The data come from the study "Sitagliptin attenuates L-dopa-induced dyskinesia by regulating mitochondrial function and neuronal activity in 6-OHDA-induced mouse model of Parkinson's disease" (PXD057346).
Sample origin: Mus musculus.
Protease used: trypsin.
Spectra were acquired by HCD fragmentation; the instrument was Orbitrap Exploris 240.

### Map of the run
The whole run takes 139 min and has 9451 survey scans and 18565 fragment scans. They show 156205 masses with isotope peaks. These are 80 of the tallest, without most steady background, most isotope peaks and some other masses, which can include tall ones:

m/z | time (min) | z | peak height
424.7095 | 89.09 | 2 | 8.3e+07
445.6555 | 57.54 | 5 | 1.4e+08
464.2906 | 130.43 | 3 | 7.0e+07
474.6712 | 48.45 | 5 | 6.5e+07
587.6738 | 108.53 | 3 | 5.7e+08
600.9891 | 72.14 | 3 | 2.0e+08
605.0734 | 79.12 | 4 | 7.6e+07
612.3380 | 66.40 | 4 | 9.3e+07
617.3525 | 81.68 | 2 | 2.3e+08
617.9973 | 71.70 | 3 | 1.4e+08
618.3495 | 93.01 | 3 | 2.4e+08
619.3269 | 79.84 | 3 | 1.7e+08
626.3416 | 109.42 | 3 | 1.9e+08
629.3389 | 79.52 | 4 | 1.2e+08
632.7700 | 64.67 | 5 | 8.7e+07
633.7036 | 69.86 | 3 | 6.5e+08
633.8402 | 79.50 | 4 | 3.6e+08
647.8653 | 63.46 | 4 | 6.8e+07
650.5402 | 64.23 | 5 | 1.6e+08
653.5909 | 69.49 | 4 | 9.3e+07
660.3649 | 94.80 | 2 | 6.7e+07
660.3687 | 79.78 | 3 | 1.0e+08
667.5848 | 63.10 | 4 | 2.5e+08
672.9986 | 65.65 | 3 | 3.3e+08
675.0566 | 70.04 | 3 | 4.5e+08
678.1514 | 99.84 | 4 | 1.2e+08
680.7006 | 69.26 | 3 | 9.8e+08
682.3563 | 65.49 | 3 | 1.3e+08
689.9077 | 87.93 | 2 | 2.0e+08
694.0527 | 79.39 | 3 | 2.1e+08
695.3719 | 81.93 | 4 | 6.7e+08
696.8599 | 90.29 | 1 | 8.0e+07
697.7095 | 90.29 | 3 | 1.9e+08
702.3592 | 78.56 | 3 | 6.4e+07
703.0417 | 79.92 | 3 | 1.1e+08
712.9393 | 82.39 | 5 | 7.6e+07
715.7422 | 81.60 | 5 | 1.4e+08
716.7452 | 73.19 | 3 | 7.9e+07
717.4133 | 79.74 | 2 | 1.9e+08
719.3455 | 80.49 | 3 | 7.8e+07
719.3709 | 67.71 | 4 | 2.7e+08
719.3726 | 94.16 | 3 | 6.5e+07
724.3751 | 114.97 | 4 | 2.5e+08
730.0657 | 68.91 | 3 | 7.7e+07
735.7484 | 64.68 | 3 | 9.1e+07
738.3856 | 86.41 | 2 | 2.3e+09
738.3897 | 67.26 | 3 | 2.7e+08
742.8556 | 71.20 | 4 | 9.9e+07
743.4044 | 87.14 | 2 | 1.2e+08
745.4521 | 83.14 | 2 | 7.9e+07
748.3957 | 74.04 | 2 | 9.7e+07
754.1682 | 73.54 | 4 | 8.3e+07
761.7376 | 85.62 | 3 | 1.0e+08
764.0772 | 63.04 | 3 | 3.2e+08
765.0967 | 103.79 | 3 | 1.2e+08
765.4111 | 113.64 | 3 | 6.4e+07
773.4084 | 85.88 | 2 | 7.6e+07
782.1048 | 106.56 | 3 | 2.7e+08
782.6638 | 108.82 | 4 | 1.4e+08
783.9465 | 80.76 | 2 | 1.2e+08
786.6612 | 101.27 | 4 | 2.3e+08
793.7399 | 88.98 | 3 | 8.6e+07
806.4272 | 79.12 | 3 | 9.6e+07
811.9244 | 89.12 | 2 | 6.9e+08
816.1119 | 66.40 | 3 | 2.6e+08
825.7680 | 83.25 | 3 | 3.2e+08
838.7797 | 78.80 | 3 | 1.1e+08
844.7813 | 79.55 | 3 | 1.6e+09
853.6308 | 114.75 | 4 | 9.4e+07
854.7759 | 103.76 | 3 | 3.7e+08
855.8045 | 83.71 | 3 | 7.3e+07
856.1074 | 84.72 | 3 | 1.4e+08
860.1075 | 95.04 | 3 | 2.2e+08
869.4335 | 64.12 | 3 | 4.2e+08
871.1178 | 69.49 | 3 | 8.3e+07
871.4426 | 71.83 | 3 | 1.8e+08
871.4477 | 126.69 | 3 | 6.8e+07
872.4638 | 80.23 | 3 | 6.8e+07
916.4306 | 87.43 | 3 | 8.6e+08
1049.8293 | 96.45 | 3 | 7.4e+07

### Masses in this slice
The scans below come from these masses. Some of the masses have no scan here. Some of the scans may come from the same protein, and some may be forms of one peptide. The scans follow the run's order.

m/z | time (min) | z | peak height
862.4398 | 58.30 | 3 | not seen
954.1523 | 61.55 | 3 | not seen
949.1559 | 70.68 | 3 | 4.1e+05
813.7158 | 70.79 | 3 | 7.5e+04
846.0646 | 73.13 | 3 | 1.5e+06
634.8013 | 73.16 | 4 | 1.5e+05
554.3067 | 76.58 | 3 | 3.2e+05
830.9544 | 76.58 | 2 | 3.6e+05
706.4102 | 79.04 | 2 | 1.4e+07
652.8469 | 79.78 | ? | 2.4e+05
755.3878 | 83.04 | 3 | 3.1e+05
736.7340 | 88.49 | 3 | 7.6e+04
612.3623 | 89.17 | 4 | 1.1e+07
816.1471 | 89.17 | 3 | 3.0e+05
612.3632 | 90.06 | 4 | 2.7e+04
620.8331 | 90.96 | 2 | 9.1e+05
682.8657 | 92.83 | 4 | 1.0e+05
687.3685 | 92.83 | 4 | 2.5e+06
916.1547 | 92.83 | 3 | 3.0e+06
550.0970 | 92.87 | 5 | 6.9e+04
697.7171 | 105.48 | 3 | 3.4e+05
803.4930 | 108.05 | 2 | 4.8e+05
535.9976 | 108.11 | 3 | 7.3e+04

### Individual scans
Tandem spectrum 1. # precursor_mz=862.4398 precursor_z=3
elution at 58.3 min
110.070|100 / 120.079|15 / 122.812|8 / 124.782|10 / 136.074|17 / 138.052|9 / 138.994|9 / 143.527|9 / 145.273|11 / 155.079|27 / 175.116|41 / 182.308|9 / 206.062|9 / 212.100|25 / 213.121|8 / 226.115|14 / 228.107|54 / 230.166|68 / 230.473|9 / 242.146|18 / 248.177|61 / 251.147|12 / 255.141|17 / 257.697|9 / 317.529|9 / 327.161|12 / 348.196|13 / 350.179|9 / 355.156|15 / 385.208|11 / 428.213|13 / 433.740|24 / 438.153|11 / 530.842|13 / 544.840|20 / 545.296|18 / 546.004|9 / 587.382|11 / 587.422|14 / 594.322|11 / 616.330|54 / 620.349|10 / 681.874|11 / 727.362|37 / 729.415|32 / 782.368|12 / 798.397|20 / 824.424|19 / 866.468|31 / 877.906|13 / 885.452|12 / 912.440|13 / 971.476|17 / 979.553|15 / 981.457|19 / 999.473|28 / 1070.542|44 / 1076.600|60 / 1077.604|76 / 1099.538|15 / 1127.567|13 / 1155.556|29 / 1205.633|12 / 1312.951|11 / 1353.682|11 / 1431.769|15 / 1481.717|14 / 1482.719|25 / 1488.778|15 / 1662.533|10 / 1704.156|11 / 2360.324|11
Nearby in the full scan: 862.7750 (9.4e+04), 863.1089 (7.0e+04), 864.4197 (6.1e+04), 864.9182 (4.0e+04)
Best candidate: RGEELAAAGGSVGPGAEPLHLAGLAER
Confidence: 99%
Source protein: Spectrin beta chain (Sptbn4, Q8VIE5)
What each peak is: 110.07: imm H, 175.12: y1, 212.10: int. GPG, 226.12: int. PGA, 242.15: int. LAG, 348.20: int. PLH, 355.16: int. PGAE, 428.21: b9 2+, 433.74: y8 2+, 545.30: y5, 594.32: y11-H2O 2+, 616.33: y6, 727.36: b7, 729.42: y7, 798.40: b8, 866.47: y8, 885.45: y19-H2O 2+, 912.44: b10, 971.48: a11, 979.55: y9, 981.46: b11-H2O, 999.47: b11, 1076.60: y10, 1077.60: y10 iso1, 1127.57: a13, 1155.56: b13

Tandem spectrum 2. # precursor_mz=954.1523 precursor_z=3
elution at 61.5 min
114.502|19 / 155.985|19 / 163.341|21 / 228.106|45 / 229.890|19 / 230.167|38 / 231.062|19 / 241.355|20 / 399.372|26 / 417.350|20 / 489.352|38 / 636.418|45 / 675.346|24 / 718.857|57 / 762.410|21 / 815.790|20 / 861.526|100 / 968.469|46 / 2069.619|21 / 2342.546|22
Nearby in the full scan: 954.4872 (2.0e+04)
Best candidate: (+229.16)-ATYRGGLEGQSSISM(+15.99)TDPQFLK(+229.16)
Confidence: 60%
Source protein: Leucine-rich repeat-containing protein 7 (Lrrc7, Q80TE7), if the peptide is right
What each peak is: 230.17: intact tag, 489.35: y2, 636.42: y3, 675.35: b11 2+, 718.86: b12 2+, 861.53: y5

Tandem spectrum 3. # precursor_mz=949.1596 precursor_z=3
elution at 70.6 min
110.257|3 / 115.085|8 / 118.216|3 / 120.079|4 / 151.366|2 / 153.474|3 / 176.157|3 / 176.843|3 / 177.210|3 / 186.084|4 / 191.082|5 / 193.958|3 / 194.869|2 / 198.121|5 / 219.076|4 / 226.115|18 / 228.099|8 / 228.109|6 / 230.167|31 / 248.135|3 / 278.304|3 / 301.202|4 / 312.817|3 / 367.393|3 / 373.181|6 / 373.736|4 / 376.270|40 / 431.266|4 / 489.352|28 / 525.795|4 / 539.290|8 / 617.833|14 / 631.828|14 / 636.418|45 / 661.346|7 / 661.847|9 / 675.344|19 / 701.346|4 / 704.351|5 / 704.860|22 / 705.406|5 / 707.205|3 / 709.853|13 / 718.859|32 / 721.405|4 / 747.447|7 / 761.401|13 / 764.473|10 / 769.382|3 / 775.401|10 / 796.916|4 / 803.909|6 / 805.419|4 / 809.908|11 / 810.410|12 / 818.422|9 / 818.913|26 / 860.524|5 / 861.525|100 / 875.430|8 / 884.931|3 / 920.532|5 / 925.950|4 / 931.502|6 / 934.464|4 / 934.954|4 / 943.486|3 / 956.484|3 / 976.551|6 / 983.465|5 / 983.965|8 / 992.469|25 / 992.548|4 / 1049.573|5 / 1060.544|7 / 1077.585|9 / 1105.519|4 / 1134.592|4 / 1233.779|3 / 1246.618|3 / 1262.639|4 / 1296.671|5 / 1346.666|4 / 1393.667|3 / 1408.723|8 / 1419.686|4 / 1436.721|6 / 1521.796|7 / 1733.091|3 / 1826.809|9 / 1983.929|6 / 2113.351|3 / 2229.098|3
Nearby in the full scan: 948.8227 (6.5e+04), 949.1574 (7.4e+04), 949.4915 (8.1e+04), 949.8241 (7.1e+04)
Best candidate: (+229.16)-ATYRGGLEGQSSISMTDPQFLK(+229.16) selected as M+1
Confidence: 99%
Source protein: Leucine-rich repeat-containing protein 7 (Lrrc7, Q80TE7)
What each peak is: 120.08: imm F, 186.08: int. GQ, 191.08: int. SM-CO, 198.12: int. PQ-CO, 219.08: int. SM, 226.12: int. PQ, 230.17: intact tag, 301.20: b1, 373.18: int. PQF, 376.27: y1, 431.27: y5 2+, 489.35: y2, 539.29: b8 2+, 631.83: b10 2+, 636.42: y3, 675.34: b11 2+, 709.85: b12-H2O 2+, 718.86: b12 2+, 721.41: b4, 747.45: y4-NH3, 761.40: b5-NH3, 764.47: y4, 775.40: b13 2+, 809.91: b14-H2O 2+, 810.41: b14-NH3 2+, 818.42: b6-NH3, 818.91: b14 2+, 861.53: y5, 875.43: b15-H2O 2+, 925.95: b16-H2O 2+, 931.50: b7-NH3, 934.95: b16 2+, 976.55: y6, 983.47: b17-H2O 2+, 983.97: b17-NH3 2+, 992.47: b17 2+, 1060.54: b8-NH3, 1134.59: b9, 1262.64: b10, 1408.72: a12, 1419.69: b12-NH3, 1436.72: b12, 1983.93: b17

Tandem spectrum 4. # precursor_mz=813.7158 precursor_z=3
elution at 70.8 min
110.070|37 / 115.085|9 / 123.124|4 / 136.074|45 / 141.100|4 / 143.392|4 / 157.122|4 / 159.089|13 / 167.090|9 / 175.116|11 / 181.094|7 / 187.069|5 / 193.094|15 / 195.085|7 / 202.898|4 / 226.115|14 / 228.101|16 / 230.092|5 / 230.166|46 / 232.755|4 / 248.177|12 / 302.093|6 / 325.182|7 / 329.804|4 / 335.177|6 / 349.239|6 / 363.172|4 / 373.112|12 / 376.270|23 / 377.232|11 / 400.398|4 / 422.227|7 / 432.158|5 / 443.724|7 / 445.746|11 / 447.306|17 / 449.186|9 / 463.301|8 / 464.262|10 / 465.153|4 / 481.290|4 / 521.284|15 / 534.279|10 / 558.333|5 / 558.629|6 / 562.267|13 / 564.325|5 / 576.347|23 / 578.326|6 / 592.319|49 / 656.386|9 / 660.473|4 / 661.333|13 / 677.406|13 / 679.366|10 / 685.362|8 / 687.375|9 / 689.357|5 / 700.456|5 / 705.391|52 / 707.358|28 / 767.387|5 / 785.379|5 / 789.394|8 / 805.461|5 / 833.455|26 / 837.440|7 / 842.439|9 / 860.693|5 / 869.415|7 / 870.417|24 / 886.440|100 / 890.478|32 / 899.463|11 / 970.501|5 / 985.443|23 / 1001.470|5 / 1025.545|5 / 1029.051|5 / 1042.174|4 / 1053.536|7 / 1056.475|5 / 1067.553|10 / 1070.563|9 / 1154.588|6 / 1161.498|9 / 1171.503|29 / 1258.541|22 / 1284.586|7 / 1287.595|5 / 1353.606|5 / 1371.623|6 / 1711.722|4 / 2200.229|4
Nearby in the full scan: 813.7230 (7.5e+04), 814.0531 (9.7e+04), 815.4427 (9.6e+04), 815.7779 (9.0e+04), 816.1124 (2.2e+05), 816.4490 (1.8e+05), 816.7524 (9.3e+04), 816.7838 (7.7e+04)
Best candidate: (+229.16)-FSQLQGYQPC(+57.02)DPQVIC(+57.02)NR
Confidence: 99%
Source protein: Spectrin beta chain (Sptbn4, Q8VIE5)
What each peak is: 136.07: imm Y, 175.12: y1, 230.17: intact tag, 325.18: int. PQV, 349.24: a1, 373.11: int. PC(+57.02)D, 377.23: b1, 432.16: y3-NH3, 443.72: y7 2+, 449.19: y3, 464.26: b2, 562.27: y4, 564.33: a3, 592.32: b3, 661.33: y5, 789.39: y6, 805.46: a5, 833.46: b5, 869.42: y7-NH3, 886.44: y7, 890.48: b6, 1001.47: y8, 1025.55: a7, 1053.54: b7, 1161.50: y9, 1258.54: y10

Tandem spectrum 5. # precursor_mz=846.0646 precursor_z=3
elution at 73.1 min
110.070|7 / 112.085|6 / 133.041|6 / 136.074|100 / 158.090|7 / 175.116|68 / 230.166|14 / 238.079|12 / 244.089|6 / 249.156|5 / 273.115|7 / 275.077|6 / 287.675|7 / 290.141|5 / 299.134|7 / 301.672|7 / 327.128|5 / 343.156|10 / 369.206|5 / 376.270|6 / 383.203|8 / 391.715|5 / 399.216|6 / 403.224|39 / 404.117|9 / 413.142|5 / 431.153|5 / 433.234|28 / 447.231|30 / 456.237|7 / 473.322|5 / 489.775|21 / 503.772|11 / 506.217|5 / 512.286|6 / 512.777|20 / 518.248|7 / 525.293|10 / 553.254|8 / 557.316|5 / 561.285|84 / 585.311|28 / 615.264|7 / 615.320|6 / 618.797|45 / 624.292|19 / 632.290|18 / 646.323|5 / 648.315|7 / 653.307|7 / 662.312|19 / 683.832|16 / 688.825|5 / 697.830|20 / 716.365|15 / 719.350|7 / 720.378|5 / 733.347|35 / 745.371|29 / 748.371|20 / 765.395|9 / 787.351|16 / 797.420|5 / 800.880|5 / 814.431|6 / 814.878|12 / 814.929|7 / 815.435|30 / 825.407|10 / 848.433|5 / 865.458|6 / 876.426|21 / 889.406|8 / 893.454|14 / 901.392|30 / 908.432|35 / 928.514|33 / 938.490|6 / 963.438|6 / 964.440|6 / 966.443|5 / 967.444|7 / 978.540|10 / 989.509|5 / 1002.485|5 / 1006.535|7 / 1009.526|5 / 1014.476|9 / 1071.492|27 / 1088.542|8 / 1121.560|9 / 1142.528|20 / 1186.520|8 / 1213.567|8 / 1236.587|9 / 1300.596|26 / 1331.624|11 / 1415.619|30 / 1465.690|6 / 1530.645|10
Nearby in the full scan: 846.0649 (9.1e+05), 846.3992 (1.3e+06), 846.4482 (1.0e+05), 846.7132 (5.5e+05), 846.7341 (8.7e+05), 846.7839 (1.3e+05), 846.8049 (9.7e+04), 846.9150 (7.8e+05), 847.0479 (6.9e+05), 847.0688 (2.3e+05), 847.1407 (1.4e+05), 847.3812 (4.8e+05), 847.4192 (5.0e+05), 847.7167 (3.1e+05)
Best candidate: (+229.16)-SREYQLN(+0.98)DSAAYYLNDLDR
Confidence: 99%
Source protein: Guanine nucleotide-binding protein G(i) subunit alpha-1 (Gnai1, B2RSH2)
What each peak is: 112.09: imm R-NH3, 136.07: imm Y, 158.09: y1-NH3, 175.12: y1, 230.17: intact tag, 273.12: y2-NH3, 290.14: y2, 299.13: int. YY-CO, 301.67: b3 2+, 327.13: int. YY, 343.16: int. LND, 383.20: b4 2+, 403.22: y3, 447.23: b5 2+, 456.24: int. LNDL, 503.77: b6 2+, 506.22: int. YLND, 518.25: y4, 561.29: b7 2+, 585.31: b3-NH3, 615.26: y5-NH3, 618.80: b8 2+, 632.29: y5, 653.31: b9-H2O 2+, 662.31: b9 2+, 688.83: b10-H2O 2+, 697.83: b10 2+, 733.35: b11 2+, 745.37: y6, 748.37: b4-NH3, 765.40: b4, 814.88: b12 2+, 865.46: a5, 876.43: b5-NH3, 893.45: b5, 908.43: y7, 978.54: a6, 989.51: b6-NH3, 1006.54: b6, 1071.49: y8, 1121.56: b7, 1142.53: y9, 1213.57: y10, 1236.59: b8, 1300.60: y11, 1415.62: y12, 1465.69: b11, 1530.65: y13

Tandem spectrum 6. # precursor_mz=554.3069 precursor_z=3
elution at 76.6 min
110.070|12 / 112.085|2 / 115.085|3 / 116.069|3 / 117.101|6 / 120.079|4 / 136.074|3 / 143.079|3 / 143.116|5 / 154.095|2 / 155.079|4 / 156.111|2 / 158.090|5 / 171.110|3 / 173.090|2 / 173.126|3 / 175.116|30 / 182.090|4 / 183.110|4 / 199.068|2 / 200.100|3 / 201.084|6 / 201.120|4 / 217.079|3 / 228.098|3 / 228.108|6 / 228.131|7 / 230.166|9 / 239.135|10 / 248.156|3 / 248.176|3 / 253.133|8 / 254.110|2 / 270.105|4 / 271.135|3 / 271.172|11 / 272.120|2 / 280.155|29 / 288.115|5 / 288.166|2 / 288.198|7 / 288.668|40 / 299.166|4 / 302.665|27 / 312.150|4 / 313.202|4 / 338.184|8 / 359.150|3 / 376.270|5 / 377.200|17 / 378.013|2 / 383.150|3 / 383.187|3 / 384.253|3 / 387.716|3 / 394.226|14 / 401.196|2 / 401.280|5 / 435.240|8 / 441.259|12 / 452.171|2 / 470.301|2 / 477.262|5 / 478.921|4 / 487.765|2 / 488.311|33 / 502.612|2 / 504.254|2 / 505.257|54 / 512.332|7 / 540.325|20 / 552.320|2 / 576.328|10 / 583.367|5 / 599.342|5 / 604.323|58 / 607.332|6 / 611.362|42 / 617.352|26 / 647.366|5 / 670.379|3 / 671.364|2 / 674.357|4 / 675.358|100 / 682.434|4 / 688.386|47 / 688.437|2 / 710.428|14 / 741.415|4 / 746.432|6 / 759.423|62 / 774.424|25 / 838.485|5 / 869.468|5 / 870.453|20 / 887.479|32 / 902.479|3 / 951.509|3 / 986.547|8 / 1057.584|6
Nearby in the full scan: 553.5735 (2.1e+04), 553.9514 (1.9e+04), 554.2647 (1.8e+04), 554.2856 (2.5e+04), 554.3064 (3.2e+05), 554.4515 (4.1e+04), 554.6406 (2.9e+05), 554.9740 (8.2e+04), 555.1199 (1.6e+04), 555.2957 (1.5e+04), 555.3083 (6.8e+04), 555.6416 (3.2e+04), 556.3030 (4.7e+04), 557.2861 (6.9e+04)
Best candidate: (+229.16)-M(+15.99)QVAVQAAESLLR
Confidence: 99%
Source protein: Spectrin beta chain (Sptbn4, Q8VIE5)
What each peak is: 112.09: imm R-NH3, 115.09: int. AA-CO, 143.08: int. AA, 143.12: int. VA-CO, 158.09: y1-NH3, 171.11: int. VA, 173.09: int. AE-CO, 173.13: int. SL-CO, 175.12: y1, 183.11: int. SL-H2O, 199.07: int. ES-H2O, 200.10: int. QA, 201.08: int. AE, 201.12: int. SL, 217.08: int. ES, 228.13: int. QV, 230.17: intact tag, 254.11: int. AAE-H2O, 270.11: int. AES-H2O, 271.14: int. QAA, 271.17: y2-NH3, 272.12: int. AAE, 288.12: int. AES, 288.20: y2, 299.17: int. QVA, 359.15: int. AAES, 377.20: b1, 384.25: y3-NH3, 401.20: int. AESL, 401.28: y3, 435.24: y8-H2O 2+, 441.26: b2-CH4SO, 470.30: y4-H2O, 477.26: a2, 488.31: y4, 505.26: b2, 540.33: b3-CH4SO, 576.33: a3, 599.34: y5-H2O, 604.32: b3, 611.36: b4-CH4SO, 617.35: y5, 647.37: a4, 670.38: y6-H2O, 671.36: y6-NH3, 675.36: b4, 688.39: y6, 710.43: b5-CH4SO, 741.42: y7-H2O, 746.43: a5, 759.42: y7, 774.42: b5, 838.49: b6-CH4SO, 869.47: y8-H2O, 870.45: y8-NH3, 887.48: y8, 902.48: b6, 986.55: y9, 1057.58: y10

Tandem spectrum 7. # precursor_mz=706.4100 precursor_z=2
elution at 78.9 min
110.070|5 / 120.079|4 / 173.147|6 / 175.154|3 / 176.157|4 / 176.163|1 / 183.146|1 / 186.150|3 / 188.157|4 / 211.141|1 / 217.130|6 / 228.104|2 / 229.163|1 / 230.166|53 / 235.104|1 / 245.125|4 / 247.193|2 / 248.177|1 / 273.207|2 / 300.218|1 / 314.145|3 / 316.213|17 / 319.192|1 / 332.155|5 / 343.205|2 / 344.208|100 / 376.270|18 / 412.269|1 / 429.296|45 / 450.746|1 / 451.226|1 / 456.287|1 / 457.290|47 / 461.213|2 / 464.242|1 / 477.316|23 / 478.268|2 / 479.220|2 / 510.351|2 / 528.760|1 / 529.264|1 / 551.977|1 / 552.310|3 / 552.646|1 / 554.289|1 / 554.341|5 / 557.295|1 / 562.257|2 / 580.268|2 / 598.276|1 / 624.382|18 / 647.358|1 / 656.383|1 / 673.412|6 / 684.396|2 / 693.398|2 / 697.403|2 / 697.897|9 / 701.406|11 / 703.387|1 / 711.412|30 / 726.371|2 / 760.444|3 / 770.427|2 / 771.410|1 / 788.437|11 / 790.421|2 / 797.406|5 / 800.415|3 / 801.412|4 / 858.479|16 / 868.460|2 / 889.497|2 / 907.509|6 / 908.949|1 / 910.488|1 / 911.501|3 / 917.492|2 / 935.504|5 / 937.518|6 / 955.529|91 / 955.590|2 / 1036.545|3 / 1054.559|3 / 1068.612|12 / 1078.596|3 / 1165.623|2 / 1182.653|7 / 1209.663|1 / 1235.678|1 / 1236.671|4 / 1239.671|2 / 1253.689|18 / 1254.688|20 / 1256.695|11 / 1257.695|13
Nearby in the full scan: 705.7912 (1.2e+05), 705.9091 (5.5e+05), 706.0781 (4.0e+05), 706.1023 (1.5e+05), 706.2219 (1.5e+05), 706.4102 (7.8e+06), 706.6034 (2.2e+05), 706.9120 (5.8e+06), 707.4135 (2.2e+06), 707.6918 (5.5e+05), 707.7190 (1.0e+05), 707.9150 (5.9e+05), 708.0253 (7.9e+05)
Best candidate: (+229.16)-NLPFSFTK(+229.16)
Confidence: 99%
Source protein: Leucine-rich repeat-containing protein 7 (Lrrc7, Q80TE7) (or a close relative)
What each peak is: 120.08: imm F, 183.15: int. LP-CO, 211.14: int. LP, 217.13: int. PF-CO, 230.17: intact tag, 235.10: int. FS, 245.13: int. PF, 314.15: int. PFS-H2O, 316.21: a1, 332.16: int. PFS, 344.21: b1, 376.27: y1, 429.30: a2, 457.29: b2, 477.32: y2, 478.27: y6 2+, 479.22: int. PFSF, 554.34: b3, 580.27: int. PFSFT, 624.38: y3, 673.41: a4, 693.40: y4-H2O, 697.40: p-H2O 2+, 697.90: p-NH3 2+, 701.41: b4, 711.41: y4, 760.44: a5, 770.43: b5-H2O, 771.41: b5-NH3, 788.44: b5, 858.48: y5, 907.51: a6, 917.49: b6-H2O, 935.50: b6, 937.52: y6-H2O, 955.53: y6, 1036.55: b7, 1068.61: y7

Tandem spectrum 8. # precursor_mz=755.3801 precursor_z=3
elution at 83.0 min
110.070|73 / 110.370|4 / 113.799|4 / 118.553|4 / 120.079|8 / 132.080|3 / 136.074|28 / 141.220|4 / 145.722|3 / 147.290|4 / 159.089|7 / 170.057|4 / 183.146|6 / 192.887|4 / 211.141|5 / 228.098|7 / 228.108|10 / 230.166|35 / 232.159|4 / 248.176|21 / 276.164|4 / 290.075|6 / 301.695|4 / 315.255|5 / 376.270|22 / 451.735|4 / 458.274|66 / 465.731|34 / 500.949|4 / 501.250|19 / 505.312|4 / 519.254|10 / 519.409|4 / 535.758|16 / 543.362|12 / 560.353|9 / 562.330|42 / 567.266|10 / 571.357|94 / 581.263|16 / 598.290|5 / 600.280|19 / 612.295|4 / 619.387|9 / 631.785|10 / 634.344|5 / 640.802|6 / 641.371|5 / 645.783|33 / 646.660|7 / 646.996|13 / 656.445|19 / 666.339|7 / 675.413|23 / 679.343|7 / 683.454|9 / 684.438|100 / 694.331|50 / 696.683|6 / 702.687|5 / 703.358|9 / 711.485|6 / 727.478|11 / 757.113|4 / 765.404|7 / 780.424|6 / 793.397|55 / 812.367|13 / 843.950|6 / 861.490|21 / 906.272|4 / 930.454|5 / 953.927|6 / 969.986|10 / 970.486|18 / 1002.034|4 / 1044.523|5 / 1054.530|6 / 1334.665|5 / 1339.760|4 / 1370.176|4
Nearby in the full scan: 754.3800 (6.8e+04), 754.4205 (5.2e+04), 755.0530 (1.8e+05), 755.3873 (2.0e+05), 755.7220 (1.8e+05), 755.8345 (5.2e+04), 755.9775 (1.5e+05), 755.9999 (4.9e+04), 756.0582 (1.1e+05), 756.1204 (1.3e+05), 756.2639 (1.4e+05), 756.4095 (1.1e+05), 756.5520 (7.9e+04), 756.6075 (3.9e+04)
Best candidate: (+229.16)-MFGEVHAC(+57.02)ELWIGEK(+229.16)
Confidence: 99%
Source protein: Spectrin beta chain (Sptbn4, Q8VIE5)
What each peak is: 110.07: imm H, 120.08: imm F, 159.09: imm W, 230.17: intact tag, 376.27: y1, 465.73: b6 2+, 501.25: b7 2+, 505.31: y2, 562.33: y3, 581.26: b8 2+, 645.78: b9 2+, 666.34: a4, 675.41: y4, 694.33: b4, 765.40: a5, 793.40: b5, 861.49: y5, 930.45: b6, 1334.67: y9

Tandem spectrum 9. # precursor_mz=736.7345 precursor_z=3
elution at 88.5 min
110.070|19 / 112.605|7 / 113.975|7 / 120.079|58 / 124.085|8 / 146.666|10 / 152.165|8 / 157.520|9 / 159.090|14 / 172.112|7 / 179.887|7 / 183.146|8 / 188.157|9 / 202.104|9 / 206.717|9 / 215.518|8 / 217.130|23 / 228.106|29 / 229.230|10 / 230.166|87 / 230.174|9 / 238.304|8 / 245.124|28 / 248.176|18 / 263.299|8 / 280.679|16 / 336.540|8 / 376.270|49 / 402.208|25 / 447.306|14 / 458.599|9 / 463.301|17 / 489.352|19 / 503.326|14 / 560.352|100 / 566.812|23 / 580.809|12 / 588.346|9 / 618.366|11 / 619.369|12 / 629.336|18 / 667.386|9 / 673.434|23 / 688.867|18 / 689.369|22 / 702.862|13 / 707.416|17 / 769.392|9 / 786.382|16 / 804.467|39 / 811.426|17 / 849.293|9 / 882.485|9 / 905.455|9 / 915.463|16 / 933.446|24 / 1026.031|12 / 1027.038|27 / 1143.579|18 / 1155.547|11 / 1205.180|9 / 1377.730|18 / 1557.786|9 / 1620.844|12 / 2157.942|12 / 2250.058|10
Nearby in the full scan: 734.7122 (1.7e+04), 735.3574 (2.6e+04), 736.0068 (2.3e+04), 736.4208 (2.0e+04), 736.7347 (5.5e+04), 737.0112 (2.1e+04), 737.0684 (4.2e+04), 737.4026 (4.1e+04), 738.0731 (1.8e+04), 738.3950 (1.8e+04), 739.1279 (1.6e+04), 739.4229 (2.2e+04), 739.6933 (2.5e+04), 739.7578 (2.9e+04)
Best candidate: (+229.16)-SESNRFPLPFPFPSK(+229.16)
Confidence: 99%
Source protein: Integrator complex subunit 14 (Ints14, Q8R3P6)
What each peak is: 120.08: imm F, 230.17: intact tag, 280.68: y3 2+, 376.27: y1, 402.21: b5 2+, 463.30: y2, 560.35: y3, 580.81: b8 2+, 629.34: b9 2+, 702.86: b10 2+, 707.42: y4, 786.38: b5-NH3, 804.47: y5, 933.45: b6-NH3, 1143.58: b8-NH3

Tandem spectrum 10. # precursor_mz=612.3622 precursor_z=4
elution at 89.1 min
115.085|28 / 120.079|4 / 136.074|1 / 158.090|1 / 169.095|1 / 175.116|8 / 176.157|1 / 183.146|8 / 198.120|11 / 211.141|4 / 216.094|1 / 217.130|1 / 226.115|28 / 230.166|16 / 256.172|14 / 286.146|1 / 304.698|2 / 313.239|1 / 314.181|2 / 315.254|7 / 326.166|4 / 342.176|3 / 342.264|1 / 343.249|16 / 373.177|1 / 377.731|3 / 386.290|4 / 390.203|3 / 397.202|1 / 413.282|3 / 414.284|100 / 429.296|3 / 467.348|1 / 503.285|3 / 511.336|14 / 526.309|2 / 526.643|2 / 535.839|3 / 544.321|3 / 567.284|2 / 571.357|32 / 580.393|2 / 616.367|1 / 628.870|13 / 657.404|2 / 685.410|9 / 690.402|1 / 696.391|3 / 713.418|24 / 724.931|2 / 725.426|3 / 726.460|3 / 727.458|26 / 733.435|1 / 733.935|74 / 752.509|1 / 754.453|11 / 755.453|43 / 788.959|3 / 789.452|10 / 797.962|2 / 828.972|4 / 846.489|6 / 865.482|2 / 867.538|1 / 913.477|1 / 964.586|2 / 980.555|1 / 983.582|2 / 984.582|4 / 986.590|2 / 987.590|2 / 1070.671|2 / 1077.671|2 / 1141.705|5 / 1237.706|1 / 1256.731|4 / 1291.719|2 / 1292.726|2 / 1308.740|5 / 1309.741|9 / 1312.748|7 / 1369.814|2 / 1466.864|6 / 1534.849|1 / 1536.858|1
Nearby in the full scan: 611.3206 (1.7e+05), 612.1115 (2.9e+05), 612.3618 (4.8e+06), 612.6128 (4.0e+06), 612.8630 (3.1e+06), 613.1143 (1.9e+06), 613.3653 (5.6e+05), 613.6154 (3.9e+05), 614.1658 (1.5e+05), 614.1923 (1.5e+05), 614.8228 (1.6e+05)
Best candidate: (+229.16)-IAPPFPQPLDAK(+229.16)PLLSQR
Confidence: 99%
Source protein: Leucine-rich repeat-containing protein 7 (Lrrc7, Q80TE7)
What each peak is: 120.08: imm F, 158.09: y1-NH3, 169.10: int. AP, 175.12: y1, 183.15: int. PL-CO, 198.12: int. PQ-CO, 211.14: int. PL, 216.09: int. SQ, 226.12: int. PQ, 230.17: intact tag, 286.15: y2-NH3, 315.25: a1, 326.17: int. PLD, 342.18: int. PPF, 343.25: b1, 373.18: y3-NH3, 386.29: a2, 390.20: y3, 397.20: int. PLDA, 414.28: b2, 429.30: int. AK(+229.16), 503.29: y4, 511.34: b3, 535.84: y7 2+, 544.32: int. DAK(+229.16), 567.28: int. PPFPQ, 571.36: y8 2+, 616.37: y5, 628.87: y9 2+, 657.40: int. LDAK(+229.16), 685.41: y10 2+, 696.39: y6-NH3, 713.42: y6, 724.93: y11-H2O 2+, 725.43: y11-NH3 2+, 727.46: a5, 733.94: y11 2+, 754.45: int. PLDAK(+229.16), 755.45: b5, 788.96: y12-H2O 2+, 789.45: y12-NH3 2+, 797.96: y12 2+, 846.49: y13 2+, 980.56: b7, 1070.67: y7, 1141.71: y8, 1256.73: y9, 1369.81: y10, 1466.86: y11

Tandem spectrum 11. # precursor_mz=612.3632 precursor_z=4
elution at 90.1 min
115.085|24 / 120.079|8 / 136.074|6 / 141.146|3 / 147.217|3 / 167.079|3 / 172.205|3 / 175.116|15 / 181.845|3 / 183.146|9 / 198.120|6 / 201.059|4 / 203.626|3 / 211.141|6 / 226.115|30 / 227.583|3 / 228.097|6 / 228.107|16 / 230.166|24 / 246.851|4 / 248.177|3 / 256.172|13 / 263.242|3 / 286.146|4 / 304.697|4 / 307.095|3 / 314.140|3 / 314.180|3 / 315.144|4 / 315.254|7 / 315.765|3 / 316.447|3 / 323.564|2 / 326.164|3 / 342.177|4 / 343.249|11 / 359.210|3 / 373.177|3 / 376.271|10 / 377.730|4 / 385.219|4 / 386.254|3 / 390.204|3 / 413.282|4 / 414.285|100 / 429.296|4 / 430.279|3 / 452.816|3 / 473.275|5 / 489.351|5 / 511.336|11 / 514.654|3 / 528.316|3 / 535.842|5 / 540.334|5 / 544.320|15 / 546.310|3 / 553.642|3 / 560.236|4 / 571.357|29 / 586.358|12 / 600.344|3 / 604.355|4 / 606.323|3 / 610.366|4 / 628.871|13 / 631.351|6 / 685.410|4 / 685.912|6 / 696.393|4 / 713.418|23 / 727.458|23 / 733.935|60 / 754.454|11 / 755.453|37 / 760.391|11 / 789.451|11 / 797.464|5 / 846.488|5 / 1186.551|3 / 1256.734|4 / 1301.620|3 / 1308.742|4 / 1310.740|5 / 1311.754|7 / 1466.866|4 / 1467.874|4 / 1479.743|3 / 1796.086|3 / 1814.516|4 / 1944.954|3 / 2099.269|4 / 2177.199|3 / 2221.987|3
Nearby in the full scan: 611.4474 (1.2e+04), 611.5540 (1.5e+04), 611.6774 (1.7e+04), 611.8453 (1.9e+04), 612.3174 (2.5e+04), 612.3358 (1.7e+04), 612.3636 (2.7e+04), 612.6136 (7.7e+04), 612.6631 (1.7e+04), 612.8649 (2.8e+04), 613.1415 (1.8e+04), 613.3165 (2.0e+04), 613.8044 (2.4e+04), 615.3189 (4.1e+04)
The same precursor as scan 10. Recurring here: scan 10's y7 2+, y8 2+, y9, y9 2+, y10 2+, y11, y11 2+ and y13 2+.
Best candidate: (+229.16)-IAPPFPQPLDAK(+229.16)PLLSQR
Confidence: 99%
Source protein: Leucine-rich repeat-containing protein 7 (Lrrc7, Q80TE7)
What each peak is: 120.08: imm F, 175.12: y1, 183.15: int. PL-CO, 198.12: int. PQ-CO, 211.14: int. PL, 226.12: int. PQ, 230.17: intact tag, 286.15: y2-NH3, 315.25: a1, 326.16: int. PLD, 342.18: int. PPF, 343.25: b1, 373.18: y3-NH3, 390.20: y3, 414.29: b2, 429.30: int. AK(+229.16), 511.34: b3, 535.84: y7 2+, 544.32: int. DAK(+229.16), 571.36: y8 2+, 628.87: y9 2+, 685.41: y10 2+, 685.91: y10 2+ iso1, 696.39: y6-NH3, 713.42: y6, 727.46: a5, 733.94: y11 2+, 754.45: int. PLDAK(+229.16), 755.45: b5, 789.45: y12-NH3 2+, 846.49: y13 2+, 1256.73: y9, 1466.87: y11, 1467.87: y11 iso1

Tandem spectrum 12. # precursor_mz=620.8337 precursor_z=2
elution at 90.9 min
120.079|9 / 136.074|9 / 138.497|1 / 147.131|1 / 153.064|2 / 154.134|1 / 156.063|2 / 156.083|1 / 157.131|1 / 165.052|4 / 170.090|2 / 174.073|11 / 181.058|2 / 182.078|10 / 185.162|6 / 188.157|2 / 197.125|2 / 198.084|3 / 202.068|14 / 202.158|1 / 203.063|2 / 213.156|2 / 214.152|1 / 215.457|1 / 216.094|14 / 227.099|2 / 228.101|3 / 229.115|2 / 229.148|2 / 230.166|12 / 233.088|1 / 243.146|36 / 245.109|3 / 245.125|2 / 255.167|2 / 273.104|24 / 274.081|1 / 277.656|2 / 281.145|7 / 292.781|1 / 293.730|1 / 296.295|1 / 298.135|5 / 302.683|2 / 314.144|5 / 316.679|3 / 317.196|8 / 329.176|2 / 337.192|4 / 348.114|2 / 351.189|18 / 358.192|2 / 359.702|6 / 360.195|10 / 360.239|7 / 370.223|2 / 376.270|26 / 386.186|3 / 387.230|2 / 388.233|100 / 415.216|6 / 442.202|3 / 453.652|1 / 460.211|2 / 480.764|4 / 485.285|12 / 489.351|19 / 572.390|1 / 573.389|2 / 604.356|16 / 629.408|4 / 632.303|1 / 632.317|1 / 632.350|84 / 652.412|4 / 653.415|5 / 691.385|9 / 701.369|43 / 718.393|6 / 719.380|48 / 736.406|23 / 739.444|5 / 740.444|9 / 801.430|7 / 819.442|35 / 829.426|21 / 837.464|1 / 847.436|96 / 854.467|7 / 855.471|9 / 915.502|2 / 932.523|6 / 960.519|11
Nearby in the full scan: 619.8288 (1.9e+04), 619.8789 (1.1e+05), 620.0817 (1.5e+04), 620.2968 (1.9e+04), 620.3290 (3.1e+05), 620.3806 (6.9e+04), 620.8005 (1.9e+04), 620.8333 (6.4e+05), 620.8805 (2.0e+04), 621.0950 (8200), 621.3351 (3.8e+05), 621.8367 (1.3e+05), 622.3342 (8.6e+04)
Best candidate: (+229.16)-SAPFSQLVY
Confidence: 99%
Source protein: Spermatogenesis-associated protein 2 (Spata2, Q8K004)
What each peak is: 120.08: imm F, 136.07: imm Y, 182.08: y1, 185.16: int. LV-CO, 198.08: int. SQ-H2O, 213.16: int. LV, 216.09: int. SQ, 230.17: intact tag, 245.13: int. PF, 281.15: y2, 317.20: b1, 329.18: int. SQL, 360.24: a2, 370.22: b2-H2O, 388.23: b2, 460.21: int. PFSQ, 485.29: b3, 604.36: a4, 632.35: b4, 691.39: a5, 701.37: b5-H2O, 719.38: b5, 819.44: a6, 829.43: b6-H2O, 847.44: b6, 932.52: a7, 960.52: b7

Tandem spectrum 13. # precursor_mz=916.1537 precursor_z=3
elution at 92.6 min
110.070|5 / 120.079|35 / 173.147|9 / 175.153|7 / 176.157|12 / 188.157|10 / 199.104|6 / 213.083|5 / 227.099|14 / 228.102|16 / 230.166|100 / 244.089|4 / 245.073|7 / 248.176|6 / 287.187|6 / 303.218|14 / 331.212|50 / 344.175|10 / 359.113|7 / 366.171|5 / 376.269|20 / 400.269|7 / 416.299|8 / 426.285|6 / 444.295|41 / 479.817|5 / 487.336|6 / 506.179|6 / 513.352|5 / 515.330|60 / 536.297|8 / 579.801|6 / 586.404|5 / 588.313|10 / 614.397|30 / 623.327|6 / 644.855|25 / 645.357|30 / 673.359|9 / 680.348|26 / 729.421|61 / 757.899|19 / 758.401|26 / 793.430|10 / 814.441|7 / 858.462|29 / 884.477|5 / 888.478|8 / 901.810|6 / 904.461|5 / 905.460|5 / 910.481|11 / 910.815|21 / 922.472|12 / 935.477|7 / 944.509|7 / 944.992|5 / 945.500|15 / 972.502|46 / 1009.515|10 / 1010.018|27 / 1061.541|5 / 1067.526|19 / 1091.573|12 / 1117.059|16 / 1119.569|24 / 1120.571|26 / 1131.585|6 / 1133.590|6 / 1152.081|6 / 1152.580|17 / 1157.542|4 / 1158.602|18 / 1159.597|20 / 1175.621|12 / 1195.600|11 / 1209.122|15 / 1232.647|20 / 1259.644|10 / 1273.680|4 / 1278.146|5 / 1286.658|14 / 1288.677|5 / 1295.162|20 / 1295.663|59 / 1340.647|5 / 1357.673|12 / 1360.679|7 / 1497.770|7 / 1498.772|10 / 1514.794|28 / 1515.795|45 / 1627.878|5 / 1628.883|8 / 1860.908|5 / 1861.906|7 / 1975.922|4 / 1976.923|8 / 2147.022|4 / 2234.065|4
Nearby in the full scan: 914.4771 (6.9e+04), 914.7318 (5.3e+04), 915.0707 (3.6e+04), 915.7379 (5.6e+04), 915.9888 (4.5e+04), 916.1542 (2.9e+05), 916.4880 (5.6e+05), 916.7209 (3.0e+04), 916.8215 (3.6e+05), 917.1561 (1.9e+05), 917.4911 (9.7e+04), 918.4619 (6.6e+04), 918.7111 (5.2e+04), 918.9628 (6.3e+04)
Best candidate: (+229.16)-TLAVDENFLPELPREIGSC(+57.02)K(+229.16)
Confidence: 99%
Source protein: Leucine-rich repeat-containing protein 7 (Lrrc7, Q80TE7)
What each peak is: 120.08: imm F, 199.10: int. PE-CO, 227.10: int. PE, 230.17: intact tag, 244.09: int. EN, 245.07: int. DE, 303.22: a1, 331.21: b1, 359.11: int. DEN, 376.27: y1, 416.30: a2, 426.29: b2-H2O, 444.30: b2, 487.34: a3, 506.18: int. DENF, 515.33: b3, 536.30: y2, 579.80: y8-NH3 2+, 586.40: a4, 588.31: y8 2+, 614.40: b4, 623.33: y3, 644.86: y9 2+, 645.36: y9 2+ iso1, 680.35: y4, 729.42: b5, 757.90: y11 2+, 758.40: y11 2+ iso1, 793.43: y5, 814.44: y12 2+, 858.46: b6, 904.46: y6-H2O, 905.46: y6-H2O iso1, 910.48: p-NH3 3+, 910.82: p-NH3 3+ iso1, 922.47: y6, 944.51: a7, 944.99: y14 2+, 972.50: b7, 1009.52: y15 2+, 1061.54: y7-NH3, 1091.57: a8, 1119.57: b8, 1120.57: b8 iso1, 1152.08: y18 2+, 1158.60: y8-NH3, 1159.60: y8-NH3 iso1, 1175.62: y8, 1232.65: b9, 1497.77: y11-NH3, 1498.77: y11-NH3 iso1, 1514.79: y11, 1515.80: y11 iso1, 1627.88: y12, 1628.88: y12 iso1

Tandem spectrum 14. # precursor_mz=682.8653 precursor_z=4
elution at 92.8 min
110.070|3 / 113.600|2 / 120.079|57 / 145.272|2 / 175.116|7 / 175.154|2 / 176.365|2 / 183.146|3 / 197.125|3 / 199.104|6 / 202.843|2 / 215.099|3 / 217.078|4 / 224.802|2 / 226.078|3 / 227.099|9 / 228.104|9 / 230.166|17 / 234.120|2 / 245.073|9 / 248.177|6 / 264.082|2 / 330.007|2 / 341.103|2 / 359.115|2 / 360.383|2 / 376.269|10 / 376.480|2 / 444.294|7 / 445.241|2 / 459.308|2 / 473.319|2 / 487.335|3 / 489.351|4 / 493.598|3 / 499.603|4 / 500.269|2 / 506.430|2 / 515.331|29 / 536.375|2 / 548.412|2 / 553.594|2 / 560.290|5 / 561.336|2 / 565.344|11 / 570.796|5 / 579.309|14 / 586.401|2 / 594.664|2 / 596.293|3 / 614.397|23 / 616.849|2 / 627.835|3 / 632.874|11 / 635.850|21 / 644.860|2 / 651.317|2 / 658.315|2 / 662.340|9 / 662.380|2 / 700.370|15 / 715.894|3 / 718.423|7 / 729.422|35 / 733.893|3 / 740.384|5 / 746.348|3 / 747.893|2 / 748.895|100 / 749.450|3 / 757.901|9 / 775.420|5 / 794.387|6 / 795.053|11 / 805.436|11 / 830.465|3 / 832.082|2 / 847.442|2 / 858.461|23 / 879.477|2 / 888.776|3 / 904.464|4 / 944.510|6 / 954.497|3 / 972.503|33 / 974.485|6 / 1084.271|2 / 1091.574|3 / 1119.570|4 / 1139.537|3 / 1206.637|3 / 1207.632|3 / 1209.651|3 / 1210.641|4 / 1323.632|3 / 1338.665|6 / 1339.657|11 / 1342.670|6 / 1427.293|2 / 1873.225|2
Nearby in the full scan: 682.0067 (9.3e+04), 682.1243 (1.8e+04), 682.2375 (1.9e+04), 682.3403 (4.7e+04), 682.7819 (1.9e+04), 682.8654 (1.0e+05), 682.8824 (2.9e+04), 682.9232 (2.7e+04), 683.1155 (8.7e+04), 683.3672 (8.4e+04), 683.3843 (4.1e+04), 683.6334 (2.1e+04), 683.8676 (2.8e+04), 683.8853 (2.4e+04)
Relative to scan 13, the neutral mass is about 18.01 Da lighter. Shared peaks include scan 13's b2, b3, b4, b5, b6, b7, b8 and y1. Moved by the same mass, divided by the ion's charge: scan 13's y4 to 662.34, y5 to 775.42, y6 to 904.46, y8 2+ to 579.31, y9 2+ to 635.85.
Best candidate: (+229.16)-TLAVDENFLPELPREIGS(-18.01)C(+57.02)K(+229.16)
Confidence: 85%
Source protein: Leucine-rich repeat-containing protein 7 (Lrrc7, Q80TE7)
What each peak is: 120.08: imm F, 199.10: int. PE-CO, 215.10: int. VD, 217.08: int. DE-CO, 227.10: int. PE, 230.17: intact tag, 245.07: int. DE, 341.10: int. DEN-H2O, 359.12: int. DEN, 376.27: y1, 444.29: b2, 487.34: a3, 499.60: y11 3+, 515.33: b3, 570.80: y8-NH3 2+, 579.31: y8 2+, 586.40: a4, 614.40: b4, 635.85: y9 2+, 662.34: y4, 700.37: y10 2+, 729.42: b5, 740.38: y11-NH3 2+, 748.90: y11 2+, 775.42: y5, 805.44: y12 2+, 830.47: a6, 858.46: b6, 904.46: y6, 944.51: a7, 954.50: b7-H2O, 972.50: b7, 1091.57: a8, 1119.57: b8

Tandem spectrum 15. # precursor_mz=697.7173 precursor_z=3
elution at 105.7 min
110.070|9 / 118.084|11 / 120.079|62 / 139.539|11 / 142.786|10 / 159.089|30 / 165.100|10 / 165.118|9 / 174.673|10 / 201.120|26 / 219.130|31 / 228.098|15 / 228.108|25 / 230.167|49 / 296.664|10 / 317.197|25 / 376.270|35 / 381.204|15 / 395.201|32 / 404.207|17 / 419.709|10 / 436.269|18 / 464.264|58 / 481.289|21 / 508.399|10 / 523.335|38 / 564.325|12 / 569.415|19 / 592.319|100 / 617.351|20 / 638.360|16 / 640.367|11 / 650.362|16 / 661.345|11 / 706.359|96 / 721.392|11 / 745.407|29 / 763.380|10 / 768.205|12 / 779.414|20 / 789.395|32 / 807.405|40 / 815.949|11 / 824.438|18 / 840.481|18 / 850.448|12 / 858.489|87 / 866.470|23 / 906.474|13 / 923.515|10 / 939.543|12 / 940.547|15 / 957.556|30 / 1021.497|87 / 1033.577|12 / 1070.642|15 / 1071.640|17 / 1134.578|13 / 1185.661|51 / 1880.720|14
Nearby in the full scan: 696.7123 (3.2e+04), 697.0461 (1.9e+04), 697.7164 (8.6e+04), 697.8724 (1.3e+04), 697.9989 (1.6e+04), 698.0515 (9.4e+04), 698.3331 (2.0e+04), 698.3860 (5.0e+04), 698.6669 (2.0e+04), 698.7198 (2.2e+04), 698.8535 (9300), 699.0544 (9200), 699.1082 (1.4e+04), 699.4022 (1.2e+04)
Best candidate: (+229.16)-SFQNTVDLVIQRELTV
Confidence: 99%
Source protein: Leucine-rich repeat-containing protein 7 (Lrrc7, Q80TE7)
What each peak is: 118.08: y1, 120.08: imm F, 201.12: y2-H2O, 219.13: y2, 230.17: intact tag, 317.20: b1, 436.27: a2, 464.26: b2, 564.33: a3, 592.32: b3, 617.35: y5, 706.36: b4, 745.41: y6, 779.41: a5, 789.40: b5-H2O, 807.41: b5, 815.95: b12 2+, 840.48: y7-H2O, 858.49: y7, 906.47: b6, 939.54: y8-H2O, 957.56: y8, 1021.50: b7, 1070.64: y9, 1071.64: y9 iso1, 1134.58: b8, 1185.66: y10

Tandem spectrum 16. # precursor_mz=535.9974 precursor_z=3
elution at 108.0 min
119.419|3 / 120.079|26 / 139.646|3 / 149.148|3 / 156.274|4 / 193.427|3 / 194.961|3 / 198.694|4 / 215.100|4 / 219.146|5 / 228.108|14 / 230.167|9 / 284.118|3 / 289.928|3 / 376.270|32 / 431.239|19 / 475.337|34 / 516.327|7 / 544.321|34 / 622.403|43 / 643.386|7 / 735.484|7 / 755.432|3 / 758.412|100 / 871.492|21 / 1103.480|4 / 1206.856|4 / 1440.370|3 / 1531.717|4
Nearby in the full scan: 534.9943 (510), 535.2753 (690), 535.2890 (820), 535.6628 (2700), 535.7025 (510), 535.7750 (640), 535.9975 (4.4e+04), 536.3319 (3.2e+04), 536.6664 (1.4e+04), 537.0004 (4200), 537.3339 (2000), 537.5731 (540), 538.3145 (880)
Best candidate: (+229.16)-SNIVDLLFVK(+229.16)
Confidence: 99%
Source protein: Metal transporter CNNM2 (Cnnm2, Q3TWN3)
What each peak is: 120.08: imm F, 215.10: int. VD, 230.17: intact tag, 376.27: y1, 431.24: b2, 475.34: y2, 516.33: a3, 544.32: b3, 622.40: y3, 643.39: b4, 735.48: y4, 758.41: b5, 871.49: b6

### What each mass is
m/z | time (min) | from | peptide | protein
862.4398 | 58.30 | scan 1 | RGEELAAAGGSVGPGAEPLHLAGLAER | Sptbn4
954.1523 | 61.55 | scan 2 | (+229.16)-ATYRGGLEGQSSISM(+15.99)TDPQFLK(+229.16) (uncertain) | Lrrc7, if the peptide is right
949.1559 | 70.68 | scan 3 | (+229.16)-ATYRGGLEGQSSISMTDPQFLK(+229.16) selected as M+1 | Lrrc7
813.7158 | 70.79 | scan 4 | (+229.16)-FSQLQGYQPC(+57.02)DPQVIC(+57.02)NR | Sptbn4
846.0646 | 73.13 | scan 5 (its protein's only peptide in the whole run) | (+229.16)-SREYQLN(+0.98)DSAAYYLNDLDR | Gnai1 (rests on one peptide)
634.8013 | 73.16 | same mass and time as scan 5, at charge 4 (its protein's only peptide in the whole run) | (+229.16)-SREYQLN(+0.98)DSAAYYLNDLDR | Gnai1 (rests on one peptide)
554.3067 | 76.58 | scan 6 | (+229.16)-M(+15.99)QVAVQAAESLLR | Sptbn4
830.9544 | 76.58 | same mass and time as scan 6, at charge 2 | (+229.16)-M(+15.99)QVAVQAAESLLR | Sptbn4
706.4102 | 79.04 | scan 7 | (+229.16)-NLPFSFTK(+229.16) | Lrrc7 (or a close relative)
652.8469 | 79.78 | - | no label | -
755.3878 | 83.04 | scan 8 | (+229.16)-MFGEVHAC(+57.02)ELWIGEK(+229.16) | Sptbn4
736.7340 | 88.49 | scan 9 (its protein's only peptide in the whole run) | (+229.16)-SESNRFPLPFPFPSK(+229.16) | Ints14 (rests on one peptide)
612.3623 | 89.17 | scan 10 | (+229.16)-IAPPFPQPLDAK(+229.16)PLLSQR | Lrrc7
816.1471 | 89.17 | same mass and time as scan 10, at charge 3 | (+229.16)-IAPPFPQPLDAK(+229.16)PLLSQR | Lrrc7
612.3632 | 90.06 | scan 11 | (+229.16)-IAPPFPQPLDAK(+229.16)PLLSQR | Lrrc7
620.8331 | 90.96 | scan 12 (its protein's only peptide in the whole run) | (+229.16)-SAPFSQLVY | Spata2 (rests on one peptide)
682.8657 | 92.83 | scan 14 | (+229.16)-TLAVDENFLPELPREIGS(-18.01)C(+57.02)K(+229.16) | Lrrc7
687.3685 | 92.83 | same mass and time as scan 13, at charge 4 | (+229.16)-TLAVDENFLPELPREIGSC(+57.02)K(+229.16) | Lrrc7
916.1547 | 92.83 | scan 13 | (+229.16)-TLAVDENFLPELPREIGSC(+57.02)K(+229.16) | Lrrc7
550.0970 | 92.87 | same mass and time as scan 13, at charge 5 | (+229.16)-TLAVDENFLPELPREIGSC(+57.02)K(+229.16) | Lrrc7
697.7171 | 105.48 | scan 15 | (+229.16)-SFQNTVDLVIQRELTV | Lrrc7
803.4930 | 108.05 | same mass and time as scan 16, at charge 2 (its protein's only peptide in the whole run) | (+229.16)-SNIVDLLFVK(+229.16) | Cnnm2 (rests on one peptide)
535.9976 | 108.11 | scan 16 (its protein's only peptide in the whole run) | (+229.16)-SNIVDLLFVK(+229.16) | Cnnm2 (rests on one peptide)

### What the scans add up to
- Scans 1, 4, 6 and 8: 4 peptides of Spectrin beta chain (Sptbn4, Q8VIE5). These scans cover residues 602-619, 717-743, 882-896 and 1251-1263 of its 2561 residues.
- Scans 3, 7, 10, 11, 13, 14 and 15: 5 peptides of Leucine-rich repeat-containing protein 7 (Lrrc7, Q80TE7). These scans cover residues 326-345, 382-389, 726-743, 1146-1167 and 1475-1490 of its 1490 residues. 1 of the peptides could also come from a close relative. Scan 2 may belong here too.